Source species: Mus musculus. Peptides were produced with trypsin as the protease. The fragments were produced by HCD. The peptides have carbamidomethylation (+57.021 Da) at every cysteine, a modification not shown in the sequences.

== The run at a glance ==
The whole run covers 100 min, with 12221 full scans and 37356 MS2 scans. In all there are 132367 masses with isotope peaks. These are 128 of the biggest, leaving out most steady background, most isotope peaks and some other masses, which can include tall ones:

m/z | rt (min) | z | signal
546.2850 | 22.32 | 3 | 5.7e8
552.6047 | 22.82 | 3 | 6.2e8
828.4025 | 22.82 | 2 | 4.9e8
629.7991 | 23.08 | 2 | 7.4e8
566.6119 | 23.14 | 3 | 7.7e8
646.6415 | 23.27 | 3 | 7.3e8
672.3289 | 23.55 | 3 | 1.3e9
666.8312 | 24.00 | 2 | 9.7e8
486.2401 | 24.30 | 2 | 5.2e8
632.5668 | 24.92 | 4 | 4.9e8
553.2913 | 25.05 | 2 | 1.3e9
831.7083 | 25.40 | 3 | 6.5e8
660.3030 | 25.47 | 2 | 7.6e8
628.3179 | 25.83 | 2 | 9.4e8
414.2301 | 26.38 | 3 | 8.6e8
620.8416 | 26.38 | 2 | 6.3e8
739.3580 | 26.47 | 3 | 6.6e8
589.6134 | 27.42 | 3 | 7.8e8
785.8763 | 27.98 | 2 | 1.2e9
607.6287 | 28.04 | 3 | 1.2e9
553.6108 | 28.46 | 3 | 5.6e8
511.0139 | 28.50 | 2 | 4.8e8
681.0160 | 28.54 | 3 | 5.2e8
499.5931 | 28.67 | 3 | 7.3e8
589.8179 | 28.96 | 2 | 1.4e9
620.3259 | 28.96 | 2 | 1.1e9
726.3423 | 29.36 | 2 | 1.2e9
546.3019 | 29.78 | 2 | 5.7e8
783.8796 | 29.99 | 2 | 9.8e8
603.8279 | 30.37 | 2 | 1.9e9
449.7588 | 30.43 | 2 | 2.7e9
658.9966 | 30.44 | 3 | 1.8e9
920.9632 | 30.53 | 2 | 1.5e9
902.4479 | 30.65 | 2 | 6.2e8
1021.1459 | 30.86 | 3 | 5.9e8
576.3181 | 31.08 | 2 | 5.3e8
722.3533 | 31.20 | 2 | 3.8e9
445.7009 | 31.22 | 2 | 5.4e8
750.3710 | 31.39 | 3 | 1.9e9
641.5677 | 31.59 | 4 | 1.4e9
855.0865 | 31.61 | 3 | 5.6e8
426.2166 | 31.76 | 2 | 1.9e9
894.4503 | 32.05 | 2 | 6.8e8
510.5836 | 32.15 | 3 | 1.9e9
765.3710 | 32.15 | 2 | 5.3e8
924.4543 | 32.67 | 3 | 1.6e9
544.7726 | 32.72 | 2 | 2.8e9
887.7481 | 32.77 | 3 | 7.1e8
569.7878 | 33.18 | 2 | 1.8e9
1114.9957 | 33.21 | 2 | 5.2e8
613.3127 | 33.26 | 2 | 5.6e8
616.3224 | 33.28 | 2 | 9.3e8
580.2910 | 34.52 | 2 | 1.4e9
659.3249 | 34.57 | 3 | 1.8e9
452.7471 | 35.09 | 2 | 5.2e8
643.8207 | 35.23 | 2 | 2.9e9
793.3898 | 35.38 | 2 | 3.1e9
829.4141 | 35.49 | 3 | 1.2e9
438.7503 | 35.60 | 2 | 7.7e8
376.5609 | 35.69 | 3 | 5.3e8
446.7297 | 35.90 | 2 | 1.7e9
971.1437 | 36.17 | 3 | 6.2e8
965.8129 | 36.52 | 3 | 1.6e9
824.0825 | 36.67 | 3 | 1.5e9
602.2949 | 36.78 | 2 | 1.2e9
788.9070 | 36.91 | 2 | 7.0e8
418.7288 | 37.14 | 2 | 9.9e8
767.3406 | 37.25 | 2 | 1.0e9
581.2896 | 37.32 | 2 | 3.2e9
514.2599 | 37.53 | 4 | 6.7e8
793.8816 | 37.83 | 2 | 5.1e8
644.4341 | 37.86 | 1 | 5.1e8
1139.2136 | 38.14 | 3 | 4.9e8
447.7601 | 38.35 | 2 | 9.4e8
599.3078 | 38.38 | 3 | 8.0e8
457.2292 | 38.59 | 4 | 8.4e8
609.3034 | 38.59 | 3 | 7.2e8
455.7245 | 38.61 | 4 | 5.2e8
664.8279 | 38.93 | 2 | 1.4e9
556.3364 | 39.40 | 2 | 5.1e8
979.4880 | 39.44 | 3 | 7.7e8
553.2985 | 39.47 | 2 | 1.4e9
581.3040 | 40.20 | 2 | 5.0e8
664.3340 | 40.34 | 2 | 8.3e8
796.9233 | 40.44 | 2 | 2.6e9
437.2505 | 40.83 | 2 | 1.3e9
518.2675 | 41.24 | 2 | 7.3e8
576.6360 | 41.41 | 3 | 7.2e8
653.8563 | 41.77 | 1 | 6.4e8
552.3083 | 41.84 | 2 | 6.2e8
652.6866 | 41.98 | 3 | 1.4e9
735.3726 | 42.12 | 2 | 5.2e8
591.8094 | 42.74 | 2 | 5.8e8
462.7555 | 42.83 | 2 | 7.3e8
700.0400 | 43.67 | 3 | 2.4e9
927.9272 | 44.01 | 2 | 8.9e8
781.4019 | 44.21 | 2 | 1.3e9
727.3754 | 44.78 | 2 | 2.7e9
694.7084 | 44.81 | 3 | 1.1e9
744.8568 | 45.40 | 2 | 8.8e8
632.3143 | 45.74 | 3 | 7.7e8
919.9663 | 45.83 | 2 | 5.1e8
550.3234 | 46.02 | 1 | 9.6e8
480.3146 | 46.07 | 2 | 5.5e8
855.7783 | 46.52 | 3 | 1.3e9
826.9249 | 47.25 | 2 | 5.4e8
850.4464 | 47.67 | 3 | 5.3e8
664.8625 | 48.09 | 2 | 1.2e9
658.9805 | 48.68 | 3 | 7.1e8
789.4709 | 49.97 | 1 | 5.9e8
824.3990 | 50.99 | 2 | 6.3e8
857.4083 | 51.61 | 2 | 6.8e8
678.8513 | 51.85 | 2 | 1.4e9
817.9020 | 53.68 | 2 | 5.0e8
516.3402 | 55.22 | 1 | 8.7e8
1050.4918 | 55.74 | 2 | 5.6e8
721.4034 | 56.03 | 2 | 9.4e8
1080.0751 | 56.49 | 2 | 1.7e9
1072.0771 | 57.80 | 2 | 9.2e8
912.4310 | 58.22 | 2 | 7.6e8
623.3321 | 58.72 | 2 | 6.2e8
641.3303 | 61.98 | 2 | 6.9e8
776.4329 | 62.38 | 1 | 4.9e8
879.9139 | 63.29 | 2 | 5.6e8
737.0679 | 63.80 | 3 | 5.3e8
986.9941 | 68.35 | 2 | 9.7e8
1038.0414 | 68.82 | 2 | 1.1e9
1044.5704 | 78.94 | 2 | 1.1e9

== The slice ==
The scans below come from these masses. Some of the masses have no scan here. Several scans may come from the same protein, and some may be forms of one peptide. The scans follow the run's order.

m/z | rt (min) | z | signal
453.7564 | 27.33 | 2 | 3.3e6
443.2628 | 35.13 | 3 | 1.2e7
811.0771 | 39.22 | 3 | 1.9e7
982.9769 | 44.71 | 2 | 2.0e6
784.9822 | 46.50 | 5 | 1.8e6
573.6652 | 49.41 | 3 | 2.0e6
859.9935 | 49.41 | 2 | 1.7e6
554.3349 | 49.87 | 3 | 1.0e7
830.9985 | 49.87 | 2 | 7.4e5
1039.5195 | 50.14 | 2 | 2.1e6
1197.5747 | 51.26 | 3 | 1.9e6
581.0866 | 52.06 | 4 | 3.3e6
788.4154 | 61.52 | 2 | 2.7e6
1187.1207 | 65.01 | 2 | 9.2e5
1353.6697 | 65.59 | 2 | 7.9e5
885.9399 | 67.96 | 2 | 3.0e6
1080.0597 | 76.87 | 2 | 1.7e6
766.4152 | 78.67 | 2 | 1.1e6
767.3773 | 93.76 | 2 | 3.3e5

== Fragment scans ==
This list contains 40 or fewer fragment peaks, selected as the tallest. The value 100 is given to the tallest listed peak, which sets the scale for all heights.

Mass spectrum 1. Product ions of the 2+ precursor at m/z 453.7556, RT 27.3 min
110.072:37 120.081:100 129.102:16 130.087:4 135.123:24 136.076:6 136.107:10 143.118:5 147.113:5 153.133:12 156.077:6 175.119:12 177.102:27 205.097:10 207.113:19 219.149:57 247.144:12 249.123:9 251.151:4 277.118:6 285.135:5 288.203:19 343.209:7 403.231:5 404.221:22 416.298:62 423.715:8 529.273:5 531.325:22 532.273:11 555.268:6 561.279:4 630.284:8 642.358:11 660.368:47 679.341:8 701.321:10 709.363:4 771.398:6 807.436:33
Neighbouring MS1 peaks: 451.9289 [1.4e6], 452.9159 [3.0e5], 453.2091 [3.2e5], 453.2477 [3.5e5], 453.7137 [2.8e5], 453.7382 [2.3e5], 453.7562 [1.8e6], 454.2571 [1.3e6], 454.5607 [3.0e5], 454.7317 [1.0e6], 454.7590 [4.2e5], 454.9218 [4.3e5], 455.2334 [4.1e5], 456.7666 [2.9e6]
Ions assigned:
- 147.113: y1
- 416.298: y3
- 531.325: y4
- 660.368: y5
- 807.436: y6
- 404.221: y6++
- 247.144: b2
- 129.102: y1-H2O
- 130.087: y1-NH3
- 642.358: y5-H2O
- 219.149: a2
- 249.123: int(FE-CO)
- 277.118: int(FE)
- 120.081: immonium F
Likeliest peptide: VFEDIRK 0.99

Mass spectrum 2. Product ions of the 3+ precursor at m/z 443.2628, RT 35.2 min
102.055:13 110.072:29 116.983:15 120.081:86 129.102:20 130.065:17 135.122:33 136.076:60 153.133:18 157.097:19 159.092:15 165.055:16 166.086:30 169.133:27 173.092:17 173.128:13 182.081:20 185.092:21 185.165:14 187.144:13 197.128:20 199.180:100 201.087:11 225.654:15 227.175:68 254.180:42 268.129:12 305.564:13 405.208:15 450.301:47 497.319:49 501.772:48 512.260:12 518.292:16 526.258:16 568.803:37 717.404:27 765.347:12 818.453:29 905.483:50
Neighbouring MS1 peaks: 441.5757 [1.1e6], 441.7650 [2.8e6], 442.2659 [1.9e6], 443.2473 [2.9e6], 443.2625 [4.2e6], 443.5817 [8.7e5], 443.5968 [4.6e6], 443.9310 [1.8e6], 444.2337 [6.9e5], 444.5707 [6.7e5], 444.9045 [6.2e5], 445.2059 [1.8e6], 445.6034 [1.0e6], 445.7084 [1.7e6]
Ions assigned:
- 497.319: y4
- 717.404: y6
- 818.453: y7
- 905.483: y8
- 501.772: y9++
- 227.175: b2
- 129.102: y1-H2O
- 199.180: a2
- 136.076: immonium Y
Likeliest peptide: ILVPSTGYPRPK 0.99

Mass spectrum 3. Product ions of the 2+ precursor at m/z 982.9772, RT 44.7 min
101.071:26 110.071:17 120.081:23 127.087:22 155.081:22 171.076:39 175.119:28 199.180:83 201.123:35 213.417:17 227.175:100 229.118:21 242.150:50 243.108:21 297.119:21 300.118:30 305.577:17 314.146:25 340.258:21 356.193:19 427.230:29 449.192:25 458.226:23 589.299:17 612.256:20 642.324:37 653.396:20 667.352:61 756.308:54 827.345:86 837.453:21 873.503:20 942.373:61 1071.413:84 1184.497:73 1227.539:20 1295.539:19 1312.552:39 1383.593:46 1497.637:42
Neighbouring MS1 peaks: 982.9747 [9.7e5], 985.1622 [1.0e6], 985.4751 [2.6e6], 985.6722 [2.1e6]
Ions assigned:
- 175.119: y1
- 449.192: y3
- 612.256: y4
- 756.308: y6
- 827.345: y7
- 942.373: y8
- 1071.413: y9
- 1184.497: y10
- 1312.552: y11
- 1383.593: y12
- 1497.637: y13
- 227.175: b2
- 340.258: b3
- 653.396: b6
- 1295.539: y11-NH3
- 199.180: a2
- 242.150: int(IQ)
- 243.108: int(QN)
- 314.146: int(QNA)
- 356.193: int(IQN)
- 427.230: int(IQNA)
- 101.071: immonium Q
Likeliest peptide: LIIQNAQLEDAGSYNCR 0.99

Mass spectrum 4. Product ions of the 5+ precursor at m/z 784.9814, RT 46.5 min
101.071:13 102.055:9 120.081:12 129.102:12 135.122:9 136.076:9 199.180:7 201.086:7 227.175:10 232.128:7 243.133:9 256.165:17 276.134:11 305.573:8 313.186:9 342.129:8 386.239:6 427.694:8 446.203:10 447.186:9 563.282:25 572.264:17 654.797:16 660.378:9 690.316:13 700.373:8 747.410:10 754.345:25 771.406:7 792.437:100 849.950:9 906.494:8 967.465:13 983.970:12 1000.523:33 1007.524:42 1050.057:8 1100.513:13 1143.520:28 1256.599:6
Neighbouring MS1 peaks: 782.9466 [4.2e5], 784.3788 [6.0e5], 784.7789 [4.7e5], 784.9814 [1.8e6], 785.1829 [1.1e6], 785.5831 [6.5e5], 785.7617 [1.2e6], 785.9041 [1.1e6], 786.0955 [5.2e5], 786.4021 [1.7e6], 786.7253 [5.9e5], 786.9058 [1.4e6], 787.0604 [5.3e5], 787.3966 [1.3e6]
Ions assigned:
- 446.203: b4
- 427.694: b8++
- 967.465: b9
- 654.797: b12++
- 690.316: b13++
- 754.345: b14++
- 129.102: y1-H2O
- 101.071: immonium Q
- 102.055: immonium E
Likeliest peptide: AMKDGVHDIPEDAQLETAEN[+0.9840]SSVIIIPECTRAHSGK selected as M+1 0.50; AMKDGVHDIPEDAQLETAENSSVIIIPECTRAHSGK selected as M+2 0.10; other 0.40

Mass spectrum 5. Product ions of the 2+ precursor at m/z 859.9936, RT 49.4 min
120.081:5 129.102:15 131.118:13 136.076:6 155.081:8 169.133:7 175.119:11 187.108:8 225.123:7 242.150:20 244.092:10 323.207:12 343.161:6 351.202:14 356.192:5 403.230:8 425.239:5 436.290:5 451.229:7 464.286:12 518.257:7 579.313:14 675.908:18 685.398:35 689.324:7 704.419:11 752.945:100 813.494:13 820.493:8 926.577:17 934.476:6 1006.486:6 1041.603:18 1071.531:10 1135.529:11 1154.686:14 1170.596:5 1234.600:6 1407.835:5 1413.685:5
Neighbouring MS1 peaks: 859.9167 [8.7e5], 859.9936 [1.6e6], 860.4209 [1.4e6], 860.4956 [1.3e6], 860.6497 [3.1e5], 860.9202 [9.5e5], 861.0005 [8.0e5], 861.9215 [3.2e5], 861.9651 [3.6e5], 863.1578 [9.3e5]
Ions assigned:
- 175.119: y1
- 685.398: y6
- 813.494: y7
- 926.577: y8
- 1041.603: y9
- 1154.686: y10
- 675.908: y12++
- 1407.835: y13
- 704.419: y13++
- 752.945: y14++
- 187.108: a2
- 155.081: int(PG)
- 351.202: int(VPGP)
- 425.239: int(PVLD)
- 464.286: int(PGPVL)
- 579.313: int(PGPVLD)
Likeliest peptide: DVPGPVLDLKPVVTNR 0.99

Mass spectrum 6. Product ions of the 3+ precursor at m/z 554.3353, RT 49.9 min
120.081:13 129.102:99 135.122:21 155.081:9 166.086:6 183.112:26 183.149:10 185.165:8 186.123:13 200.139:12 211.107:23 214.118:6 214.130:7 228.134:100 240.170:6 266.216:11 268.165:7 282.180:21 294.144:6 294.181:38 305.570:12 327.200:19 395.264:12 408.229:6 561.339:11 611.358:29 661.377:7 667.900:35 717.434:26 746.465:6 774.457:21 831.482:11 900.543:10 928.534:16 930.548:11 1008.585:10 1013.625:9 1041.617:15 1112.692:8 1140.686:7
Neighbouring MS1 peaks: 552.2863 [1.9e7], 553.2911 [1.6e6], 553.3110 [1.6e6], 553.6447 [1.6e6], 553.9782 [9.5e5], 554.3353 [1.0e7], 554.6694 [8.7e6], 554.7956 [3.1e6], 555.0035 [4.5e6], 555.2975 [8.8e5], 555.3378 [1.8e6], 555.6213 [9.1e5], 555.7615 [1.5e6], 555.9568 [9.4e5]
Ions assigned:
- 166.086: y1
- 294.181: y2
- 561.339: y5
- 1008.585: y10
- 611.358: y12++
- 667.900: y13++
- 717.434: y14++
- 774.457: y15++
- 228.134: b2
- 327.200: b3
- 211.107: b2-NH3
- 200.139: a2
- 155.081: int(PG)
- 186.123: int(NV-CO)
- 214.118: int(NV)
- 214.130: int(GR)
- 268.165: int(GPI)
- 120.081: immonium F
Likeliest peptide: LNVLGRPGPPVGPIKF 0.99

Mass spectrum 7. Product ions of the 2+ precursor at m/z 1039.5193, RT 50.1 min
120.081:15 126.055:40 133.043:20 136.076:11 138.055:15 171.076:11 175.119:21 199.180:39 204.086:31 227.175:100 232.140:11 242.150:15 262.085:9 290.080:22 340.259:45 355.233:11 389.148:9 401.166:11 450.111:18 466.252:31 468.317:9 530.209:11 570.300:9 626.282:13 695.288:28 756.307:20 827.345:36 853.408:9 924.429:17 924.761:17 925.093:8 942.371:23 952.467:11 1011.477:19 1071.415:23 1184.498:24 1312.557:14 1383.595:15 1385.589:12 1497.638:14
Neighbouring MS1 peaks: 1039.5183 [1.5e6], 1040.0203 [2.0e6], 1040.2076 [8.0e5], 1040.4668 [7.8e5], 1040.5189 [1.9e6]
Against scan 3, the neutral mass is about 113.08 Da heavier. Recurring here: scan 3's y6, y7, y8, y9, y10, y11, y12 and y13.
Ions assigned:
- 175.119: y1
- 756.307: y6
- 827.345: y7
- 942.371: y8
- 1071.415: y9
- 1184.498: y10
- 1312.557: y11
- 1383.595: y12
- 1497.638: y13
- 227.175: b2
- 340.259: b3
- 199.180: a2
- 242.150: int(IQ)
- 355.233: int(IIQ)
- 468.317: int(LIIQ)
- 133.043: immonium C(cam)
- 136.076: immonium Y
Likeliest peptide: ILIIQNAQLEDAGSYNCR 0.99

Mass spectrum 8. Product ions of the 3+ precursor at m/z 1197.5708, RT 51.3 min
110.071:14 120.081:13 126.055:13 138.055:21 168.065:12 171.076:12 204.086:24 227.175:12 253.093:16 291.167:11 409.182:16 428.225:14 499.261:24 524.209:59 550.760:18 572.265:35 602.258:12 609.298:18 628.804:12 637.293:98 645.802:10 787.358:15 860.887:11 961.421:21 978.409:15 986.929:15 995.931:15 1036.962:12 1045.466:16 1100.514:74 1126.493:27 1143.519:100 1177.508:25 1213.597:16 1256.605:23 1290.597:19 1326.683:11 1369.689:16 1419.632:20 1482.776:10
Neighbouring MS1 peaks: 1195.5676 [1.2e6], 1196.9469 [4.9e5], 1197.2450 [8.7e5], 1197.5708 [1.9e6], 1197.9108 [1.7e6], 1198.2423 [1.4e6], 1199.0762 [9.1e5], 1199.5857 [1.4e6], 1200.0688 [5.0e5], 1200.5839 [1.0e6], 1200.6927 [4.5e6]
Ions assigned:
- 291.167: y3
- 428.225: y4
- 499.261: y5
- 409.182: b4
- 524.209: b5
- 637.293: b6
- 978.409: b9
- 1177.508: b11
- 1290.597: b12
- 645.802: b12++
- 1419.632: b13
- 860.887: b16++
- 787.358: b15-H2O++
- 609.298: a6
- 110.071: immonium H
Likeliest peptide: DGVHDIPEDAQLETAEN[+0.9840]SSVIIIPECTRAHSGK selected as M+1 0.65; DGVHDIPEDAQLETAENSSVIIIPECTRAHSGK selected as M+2 0.25

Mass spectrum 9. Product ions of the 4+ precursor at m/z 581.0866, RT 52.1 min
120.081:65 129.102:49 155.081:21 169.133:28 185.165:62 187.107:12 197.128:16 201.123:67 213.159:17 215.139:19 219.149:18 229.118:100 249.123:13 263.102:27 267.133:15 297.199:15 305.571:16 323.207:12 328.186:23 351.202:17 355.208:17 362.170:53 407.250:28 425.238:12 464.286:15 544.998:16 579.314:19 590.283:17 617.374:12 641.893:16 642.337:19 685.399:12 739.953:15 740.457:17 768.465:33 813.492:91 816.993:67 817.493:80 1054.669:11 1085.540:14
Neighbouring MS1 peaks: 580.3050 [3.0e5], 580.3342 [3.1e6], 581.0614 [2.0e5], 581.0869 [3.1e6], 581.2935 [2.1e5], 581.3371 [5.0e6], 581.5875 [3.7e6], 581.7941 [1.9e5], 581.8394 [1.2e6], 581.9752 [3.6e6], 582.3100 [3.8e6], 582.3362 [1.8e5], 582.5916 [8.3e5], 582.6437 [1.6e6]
Ions assigned:
- 617.374: y5
- 813.492: y7
- 407.250: y7++
- 1054.669: y9
- 641.893: y11++
- 739.953: y13++
- 768.465: y14++
- 816.993: y15++
- 544.998: y15+++
- 229.118: b2
- 328.186: b3
- 590.283: b5
- 129.102: y1-H2O
- 201.123: a2
- 155.081: int(PG)
- 169.133: int(VP-CO)
- 185.165: int(VL-CO)
- 197.128: int(VP)
- 213.159: int(VL)
- 263.102: int(FD)
- 351.202: int(VPGP)
- 362.170: int(VFD)
- 425.238: int(PVLD)
- 464.286: int(PGPVL)
- 579.314: int(PGPVLD)
- 120.081: immonium F
- 740.457: y13++ M+1
- 817.493: y15++ M+1
Likeliest peptide: VEVFDVPGPVLDLKPVVTNRK 0.99

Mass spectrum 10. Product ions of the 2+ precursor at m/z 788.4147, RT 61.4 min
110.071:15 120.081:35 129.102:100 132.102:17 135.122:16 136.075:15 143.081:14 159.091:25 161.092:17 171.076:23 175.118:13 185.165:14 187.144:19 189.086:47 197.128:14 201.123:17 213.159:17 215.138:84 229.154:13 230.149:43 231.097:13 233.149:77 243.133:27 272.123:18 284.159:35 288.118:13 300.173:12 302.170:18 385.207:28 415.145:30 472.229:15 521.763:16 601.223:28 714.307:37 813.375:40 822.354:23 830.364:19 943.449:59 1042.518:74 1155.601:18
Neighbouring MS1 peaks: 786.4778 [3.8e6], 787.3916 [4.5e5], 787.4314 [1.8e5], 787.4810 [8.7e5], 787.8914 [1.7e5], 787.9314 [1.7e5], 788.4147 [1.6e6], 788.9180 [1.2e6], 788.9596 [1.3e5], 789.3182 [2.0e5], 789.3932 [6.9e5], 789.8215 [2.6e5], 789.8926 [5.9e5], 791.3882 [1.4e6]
Ions assigned:
- 132.102: y1
- 233.149: y2
- 230.149: b2
- 830.364: b7
- 943.449: b8
- 472.229: b8++
- 1042.518: b9
- 521.763: b9++
- 1155.601: b10
- 215.138: y2-H2O
- 302.170: y3-H2O
- 161.092: int(TS-CO)
- 171.076: int(TS-H2O)
- 185.165: int(IV-CO)
- 189.086: int(TS)
- 213.159: int(IV)
- 415.145: int(PDSD)
- 601.223: int(PDSDW)
- 714.307: int(PDSDWI)
- 159.091: immonium W
Likeliest peptide: TKPDSDWIVITSTL 0.99

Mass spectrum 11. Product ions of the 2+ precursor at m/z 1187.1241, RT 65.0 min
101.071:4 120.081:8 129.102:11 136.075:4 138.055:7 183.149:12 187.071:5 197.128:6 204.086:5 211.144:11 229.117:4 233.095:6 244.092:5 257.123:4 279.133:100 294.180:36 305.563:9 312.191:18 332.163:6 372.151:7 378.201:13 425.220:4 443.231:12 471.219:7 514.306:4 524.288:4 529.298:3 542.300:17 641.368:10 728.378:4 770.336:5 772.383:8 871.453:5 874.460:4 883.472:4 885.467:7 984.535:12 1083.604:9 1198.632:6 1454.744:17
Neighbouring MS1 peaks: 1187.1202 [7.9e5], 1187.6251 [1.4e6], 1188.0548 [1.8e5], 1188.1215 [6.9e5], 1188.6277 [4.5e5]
Ions assigned:
- 279.133: y2
- 378.201: y3
- 529.298: b5
- 772.383: b7
- 885.467: b8
- 984.535: b9
- 1083.604: b10
- 1198.632: b11
- 1454.744: b14
- 883.472: b17++
- 874.460: b17-H2O++
- 183.149: int(PL-CO)
- 187.071: int(AD)
- 197.128: int(VP)
- 211.144: int(PL)
- 229.117: int(DL)
- 233.095: int(TM)
- 244.092: int(DQ)
- 257.123: int(AGQ)
- 294.180: int(PLT-H2O)
- 312.191: int(PLT)
- 332.163: int(TMV)
- 372.151: int(DAGQ)
- 443.231: int(PLTM)
- 542.300: int(PLTMV)
- 641.368: int(PLTMVV)
- 101.071: immonium Q
- 136.075: immonium Y
Likeliest peptide: IKTADQDLVVDAGQPLTMVVPY 0.90

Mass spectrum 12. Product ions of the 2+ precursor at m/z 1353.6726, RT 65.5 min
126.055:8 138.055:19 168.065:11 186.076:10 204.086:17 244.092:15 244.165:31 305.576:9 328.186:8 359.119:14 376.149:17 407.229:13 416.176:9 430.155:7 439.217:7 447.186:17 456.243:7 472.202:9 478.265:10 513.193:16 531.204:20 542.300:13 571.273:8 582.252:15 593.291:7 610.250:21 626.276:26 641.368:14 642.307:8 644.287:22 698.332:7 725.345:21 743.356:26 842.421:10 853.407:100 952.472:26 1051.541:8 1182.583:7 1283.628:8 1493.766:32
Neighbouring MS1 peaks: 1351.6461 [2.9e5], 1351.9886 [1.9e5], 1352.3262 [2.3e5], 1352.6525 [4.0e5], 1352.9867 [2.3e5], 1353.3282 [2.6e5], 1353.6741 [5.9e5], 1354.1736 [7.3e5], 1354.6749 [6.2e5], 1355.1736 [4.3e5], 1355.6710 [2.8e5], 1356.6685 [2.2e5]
Ions assigned:
- 244.165: y2
- 407.229: y3
- 478.265: y4
- 593.291: y5
- 853.407: y7
- 952.472: y8
- 1051.541: y9
- 1182.583: y10
- 1283.628: y11
- 1493.766: y13
- 416.176: b4
- 531.204: b5
- 644.287: b6
- 743.356: b7
- 842.421: b8
- 513.193: b5-H2O
- 626.276: b6-H2O
- 725.345: b7-H2O
- 244.092: int(DQ)
- 328.186: int(DLV)
- 359.119: int(DQD)
- 376.149: int(PYD)
- 430.155: int(ADQD)
- 447.186: int(PYDA)
- 456.243: int(QDLV)
- 472.202: int(DQDL)
- 542.300: int(PLTMV)
- 610.250: int(PYDAY)
- 641.368: int(PLTMVV)
Likeliest peptide: TADQDLVVDAGQPLTMVVPYDAYPK 0.99

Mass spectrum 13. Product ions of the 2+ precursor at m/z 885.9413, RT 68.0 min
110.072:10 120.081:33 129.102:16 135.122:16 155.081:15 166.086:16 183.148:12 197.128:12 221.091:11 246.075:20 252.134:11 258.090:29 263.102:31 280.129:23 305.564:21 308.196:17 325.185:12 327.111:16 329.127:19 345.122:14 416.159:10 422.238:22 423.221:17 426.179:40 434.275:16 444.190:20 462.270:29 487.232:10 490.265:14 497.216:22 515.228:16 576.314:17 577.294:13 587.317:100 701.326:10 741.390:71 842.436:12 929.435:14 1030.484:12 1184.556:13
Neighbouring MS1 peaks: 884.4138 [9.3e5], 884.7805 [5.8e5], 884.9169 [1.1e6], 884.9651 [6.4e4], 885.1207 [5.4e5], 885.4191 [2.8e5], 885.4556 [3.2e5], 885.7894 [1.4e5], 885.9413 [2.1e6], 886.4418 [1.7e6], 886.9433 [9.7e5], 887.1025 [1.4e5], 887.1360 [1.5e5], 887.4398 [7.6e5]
Ions assigned:
- 166.086: y1
- 280.129: y2
- 490.265: y4
- 587.317: y5
- 741.390: y7
- 842.436: y8
- 329.127: b3
- 416.159: b4
- 515.228: b5
- 701.326: b7
- 929.435: b9
- 1030.484: b10
- 1184.556: b12
- 263.102: y2-NH3
- 497.216: b5-H2O
- 487.232: a5
- 155.081: int(PG)
- 252.134: int(PGP)
- 258.090: int(PC)
- 308.196: int(PPI)
- 325.185: int(PIN)
- 327.111: int(PCS-H2O)
- 345.122: int(PCS)
- 422.238: int(PPIN)
- 444.190: int(PCSV)
- 462.270: int(PGPPI)
- 576.314: int(PGPPIN)
- 120.081: immonium F
Likeliest peptide: APCSVSVLDTPGPPINF 0.99

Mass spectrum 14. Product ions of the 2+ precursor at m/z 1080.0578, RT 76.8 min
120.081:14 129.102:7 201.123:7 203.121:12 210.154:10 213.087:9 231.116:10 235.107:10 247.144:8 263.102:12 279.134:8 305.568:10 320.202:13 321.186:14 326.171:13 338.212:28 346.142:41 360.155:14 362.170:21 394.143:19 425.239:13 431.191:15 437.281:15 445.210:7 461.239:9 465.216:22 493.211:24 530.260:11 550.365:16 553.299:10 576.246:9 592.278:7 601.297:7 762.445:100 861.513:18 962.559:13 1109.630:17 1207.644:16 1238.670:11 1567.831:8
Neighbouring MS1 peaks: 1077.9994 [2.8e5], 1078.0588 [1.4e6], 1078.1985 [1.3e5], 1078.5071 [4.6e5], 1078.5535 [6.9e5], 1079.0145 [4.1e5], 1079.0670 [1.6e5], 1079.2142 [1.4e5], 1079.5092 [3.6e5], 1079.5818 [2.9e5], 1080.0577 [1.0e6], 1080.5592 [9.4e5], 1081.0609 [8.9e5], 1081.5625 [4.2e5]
Ions assigned:
- 210.154: y2
- 338.212: y3
- 437.281: y4
- 550.365: y5
- 762.445: y7
- 861.513: y8
- 962.559: y9
- 1109.630: y10
- 1238.670: y11
- 1567.831: y14
- 231.116: b2
- 346.142: b3
- 493.211: b4
- 592.278: b5
- 320.202: y3-H2O
- 321.186: y3-NH3
- 203.121: a2
- 465.216: a4
- 201.123: int(VT)
- 213.087: int(PD)
- 235.107: int(DF-CO)
- 247.144: int(FV)
- 263.102: int(DF)
- 326.171: int(PDL)
- 362.170: int(DFV)
- 394.143: int(MDF)
- 425.239: int(VPDL)
- 553.299: int(PDLVQ)
- 120.081: immonium F
Likeliest peptide: VMDFVTDLEFTVPDLVQGK[+6.0201] 0.99

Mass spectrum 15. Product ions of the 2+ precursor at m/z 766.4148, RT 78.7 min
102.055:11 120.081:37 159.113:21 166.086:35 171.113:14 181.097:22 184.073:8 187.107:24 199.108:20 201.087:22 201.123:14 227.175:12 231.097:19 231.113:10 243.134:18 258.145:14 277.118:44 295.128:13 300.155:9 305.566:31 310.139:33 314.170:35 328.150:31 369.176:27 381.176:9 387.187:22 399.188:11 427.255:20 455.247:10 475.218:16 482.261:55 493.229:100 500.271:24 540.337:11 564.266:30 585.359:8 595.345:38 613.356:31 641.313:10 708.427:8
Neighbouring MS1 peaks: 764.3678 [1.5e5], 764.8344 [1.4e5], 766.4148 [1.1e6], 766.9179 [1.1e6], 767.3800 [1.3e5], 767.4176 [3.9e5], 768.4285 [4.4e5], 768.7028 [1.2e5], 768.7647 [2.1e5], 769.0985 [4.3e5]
Ions assigned:
- 166.086: y1
- 295.128: y2
- 493.229: y4
- 564.266: y5
- 187.107: b2
- 258.145: b3
- 387.187: b4
- 500.271: b5
- 613.356: b6
- 277.118: y2-H2O
- 475.218: y4-H2O
- 369.176: b4-H2O
- 482.261: b5-H2O
- 595.345: b6-H2O
- 708.427: b7-H2O
- 159.113: a2
- 585.359: a6
- 171.113: int(VA)
- 181.097: int(PT-H2O)
- 199.108: int(PT)
- 201.087: int(AE)
- 227.175: int(LL)
- 231.097: int(TE)
- 243.134: int(EL)
- 300.155: int(VAE)
- 310.139: int(PTE-H2O)
- 314.170: int(AEL)
- 328.150: int(PTE)
- 399.188: int(EAPT)
- 427.255: int(AELL)
- 102.055: immonium E
- 120.081: immonium F
Likeliest peptide: SVAELLIIEAPTEF 0.99

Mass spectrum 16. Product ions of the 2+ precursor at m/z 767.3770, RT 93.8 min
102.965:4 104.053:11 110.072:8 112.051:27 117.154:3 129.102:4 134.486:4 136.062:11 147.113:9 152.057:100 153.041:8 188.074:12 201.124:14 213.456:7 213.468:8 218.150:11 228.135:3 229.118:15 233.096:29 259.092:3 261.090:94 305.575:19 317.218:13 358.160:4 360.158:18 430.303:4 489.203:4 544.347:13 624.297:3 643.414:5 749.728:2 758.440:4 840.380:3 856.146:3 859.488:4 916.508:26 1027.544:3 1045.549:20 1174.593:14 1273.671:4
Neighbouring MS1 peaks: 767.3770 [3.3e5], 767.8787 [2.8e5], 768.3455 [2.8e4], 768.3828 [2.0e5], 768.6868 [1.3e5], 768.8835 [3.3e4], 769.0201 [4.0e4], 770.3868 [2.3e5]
Ions assigned:
- 147.113: y1
- 218.150: y2
- 317.218: y3
- 430.303: y4
- 544.347: y5
- 643.414: y6
- 758.440: y7
- 859.488: y8
- 916.508: y9
- 1045.549: y10
- 1174.593: y11
- 1273.671: y12
- 261.090: b2
- 360.158: b3
- 489.203: b4
- 129.102: y1-H2O
- 201.124: y2-NH3
- 1027.544: y10-H2O
- 233.096: a2
- 228.135: int(NI)
- 229.118: int(EV)
- 259.092: int(EE)
- 358.160: int(EVE)
- 104.053: immonium M
Likeliest peptide: MEVEEGTDVNIVAK 0.99

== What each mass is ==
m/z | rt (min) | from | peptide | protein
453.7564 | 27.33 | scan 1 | VFEDIRK | Ttn
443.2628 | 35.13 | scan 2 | ILVPSTGYPRPK | Ttn
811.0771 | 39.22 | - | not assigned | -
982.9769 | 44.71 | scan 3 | LIIQNAQLEDAGSYNCR | Ttn
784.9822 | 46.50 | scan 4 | AMKDGVHDIPEDAQLETAEN[+0.9840]SSVIIIPECTRAHSGK selected as M+1 (uncertain) | Ttn, if the peptide is right
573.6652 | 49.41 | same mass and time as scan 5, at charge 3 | DVPGPVLDLKPVVTNR | Ttn
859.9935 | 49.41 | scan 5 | DVPGPVLDLKPVVTNR | Ttn
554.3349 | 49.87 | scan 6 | LNVLGRPGPPVGPIKF | Ttn
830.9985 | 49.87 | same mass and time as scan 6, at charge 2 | LNVLGRPGPPVGPIKF | Ttn
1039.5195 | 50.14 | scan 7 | ILIIQNAQLEDAGSYNCR | Ttn
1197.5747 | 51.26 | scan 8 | DGVHDIPEDAQLETAEN[+0.9840]SSVIIIPECTRAHSGK selected as M+1 (uncertain) | Ttn
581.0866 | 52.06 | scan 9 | VEVFDVPGPVLDLKPVVTNRK | Ttn
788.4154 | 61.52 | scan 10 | TKPDSDWIVITSTL | Ttn
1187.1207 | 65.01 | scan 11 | IKTADQDLVVDAGQPLTMVVPY | Ttn
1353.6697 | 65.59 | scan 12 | TADQDLVVDAGQPLTMVVPYDAYPK | Ttn
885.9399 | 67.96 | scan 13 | APCSVSVLDTPGPPINF | Ttn
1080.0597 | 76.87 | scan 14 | VMDFVTDLEFTVPDLVQGK[+6.0201] | Ttn
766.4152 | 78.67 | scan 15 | SVAELLIIEAPTEF | Ttn
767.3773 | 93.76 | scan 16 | MEVEEGTDVNIVAK | Ttn

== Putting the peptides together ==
- Scans 1, 2, 3, 5, 6, 7, 8, 9, 10, 11, 12, 13, 14, 15 and 16: 15 peptides of Titin (Ttn, A2ASS6). These scans cover residues 14307-14324, 14601-14614, 14791-14817, 15203-15214, 15326-15344, 16581-16604, 16633-16646, 16980-17000, 17645-17677, 17915-17928 and 18000-18015 of its 35213 residues. Scan 4 may belong here too.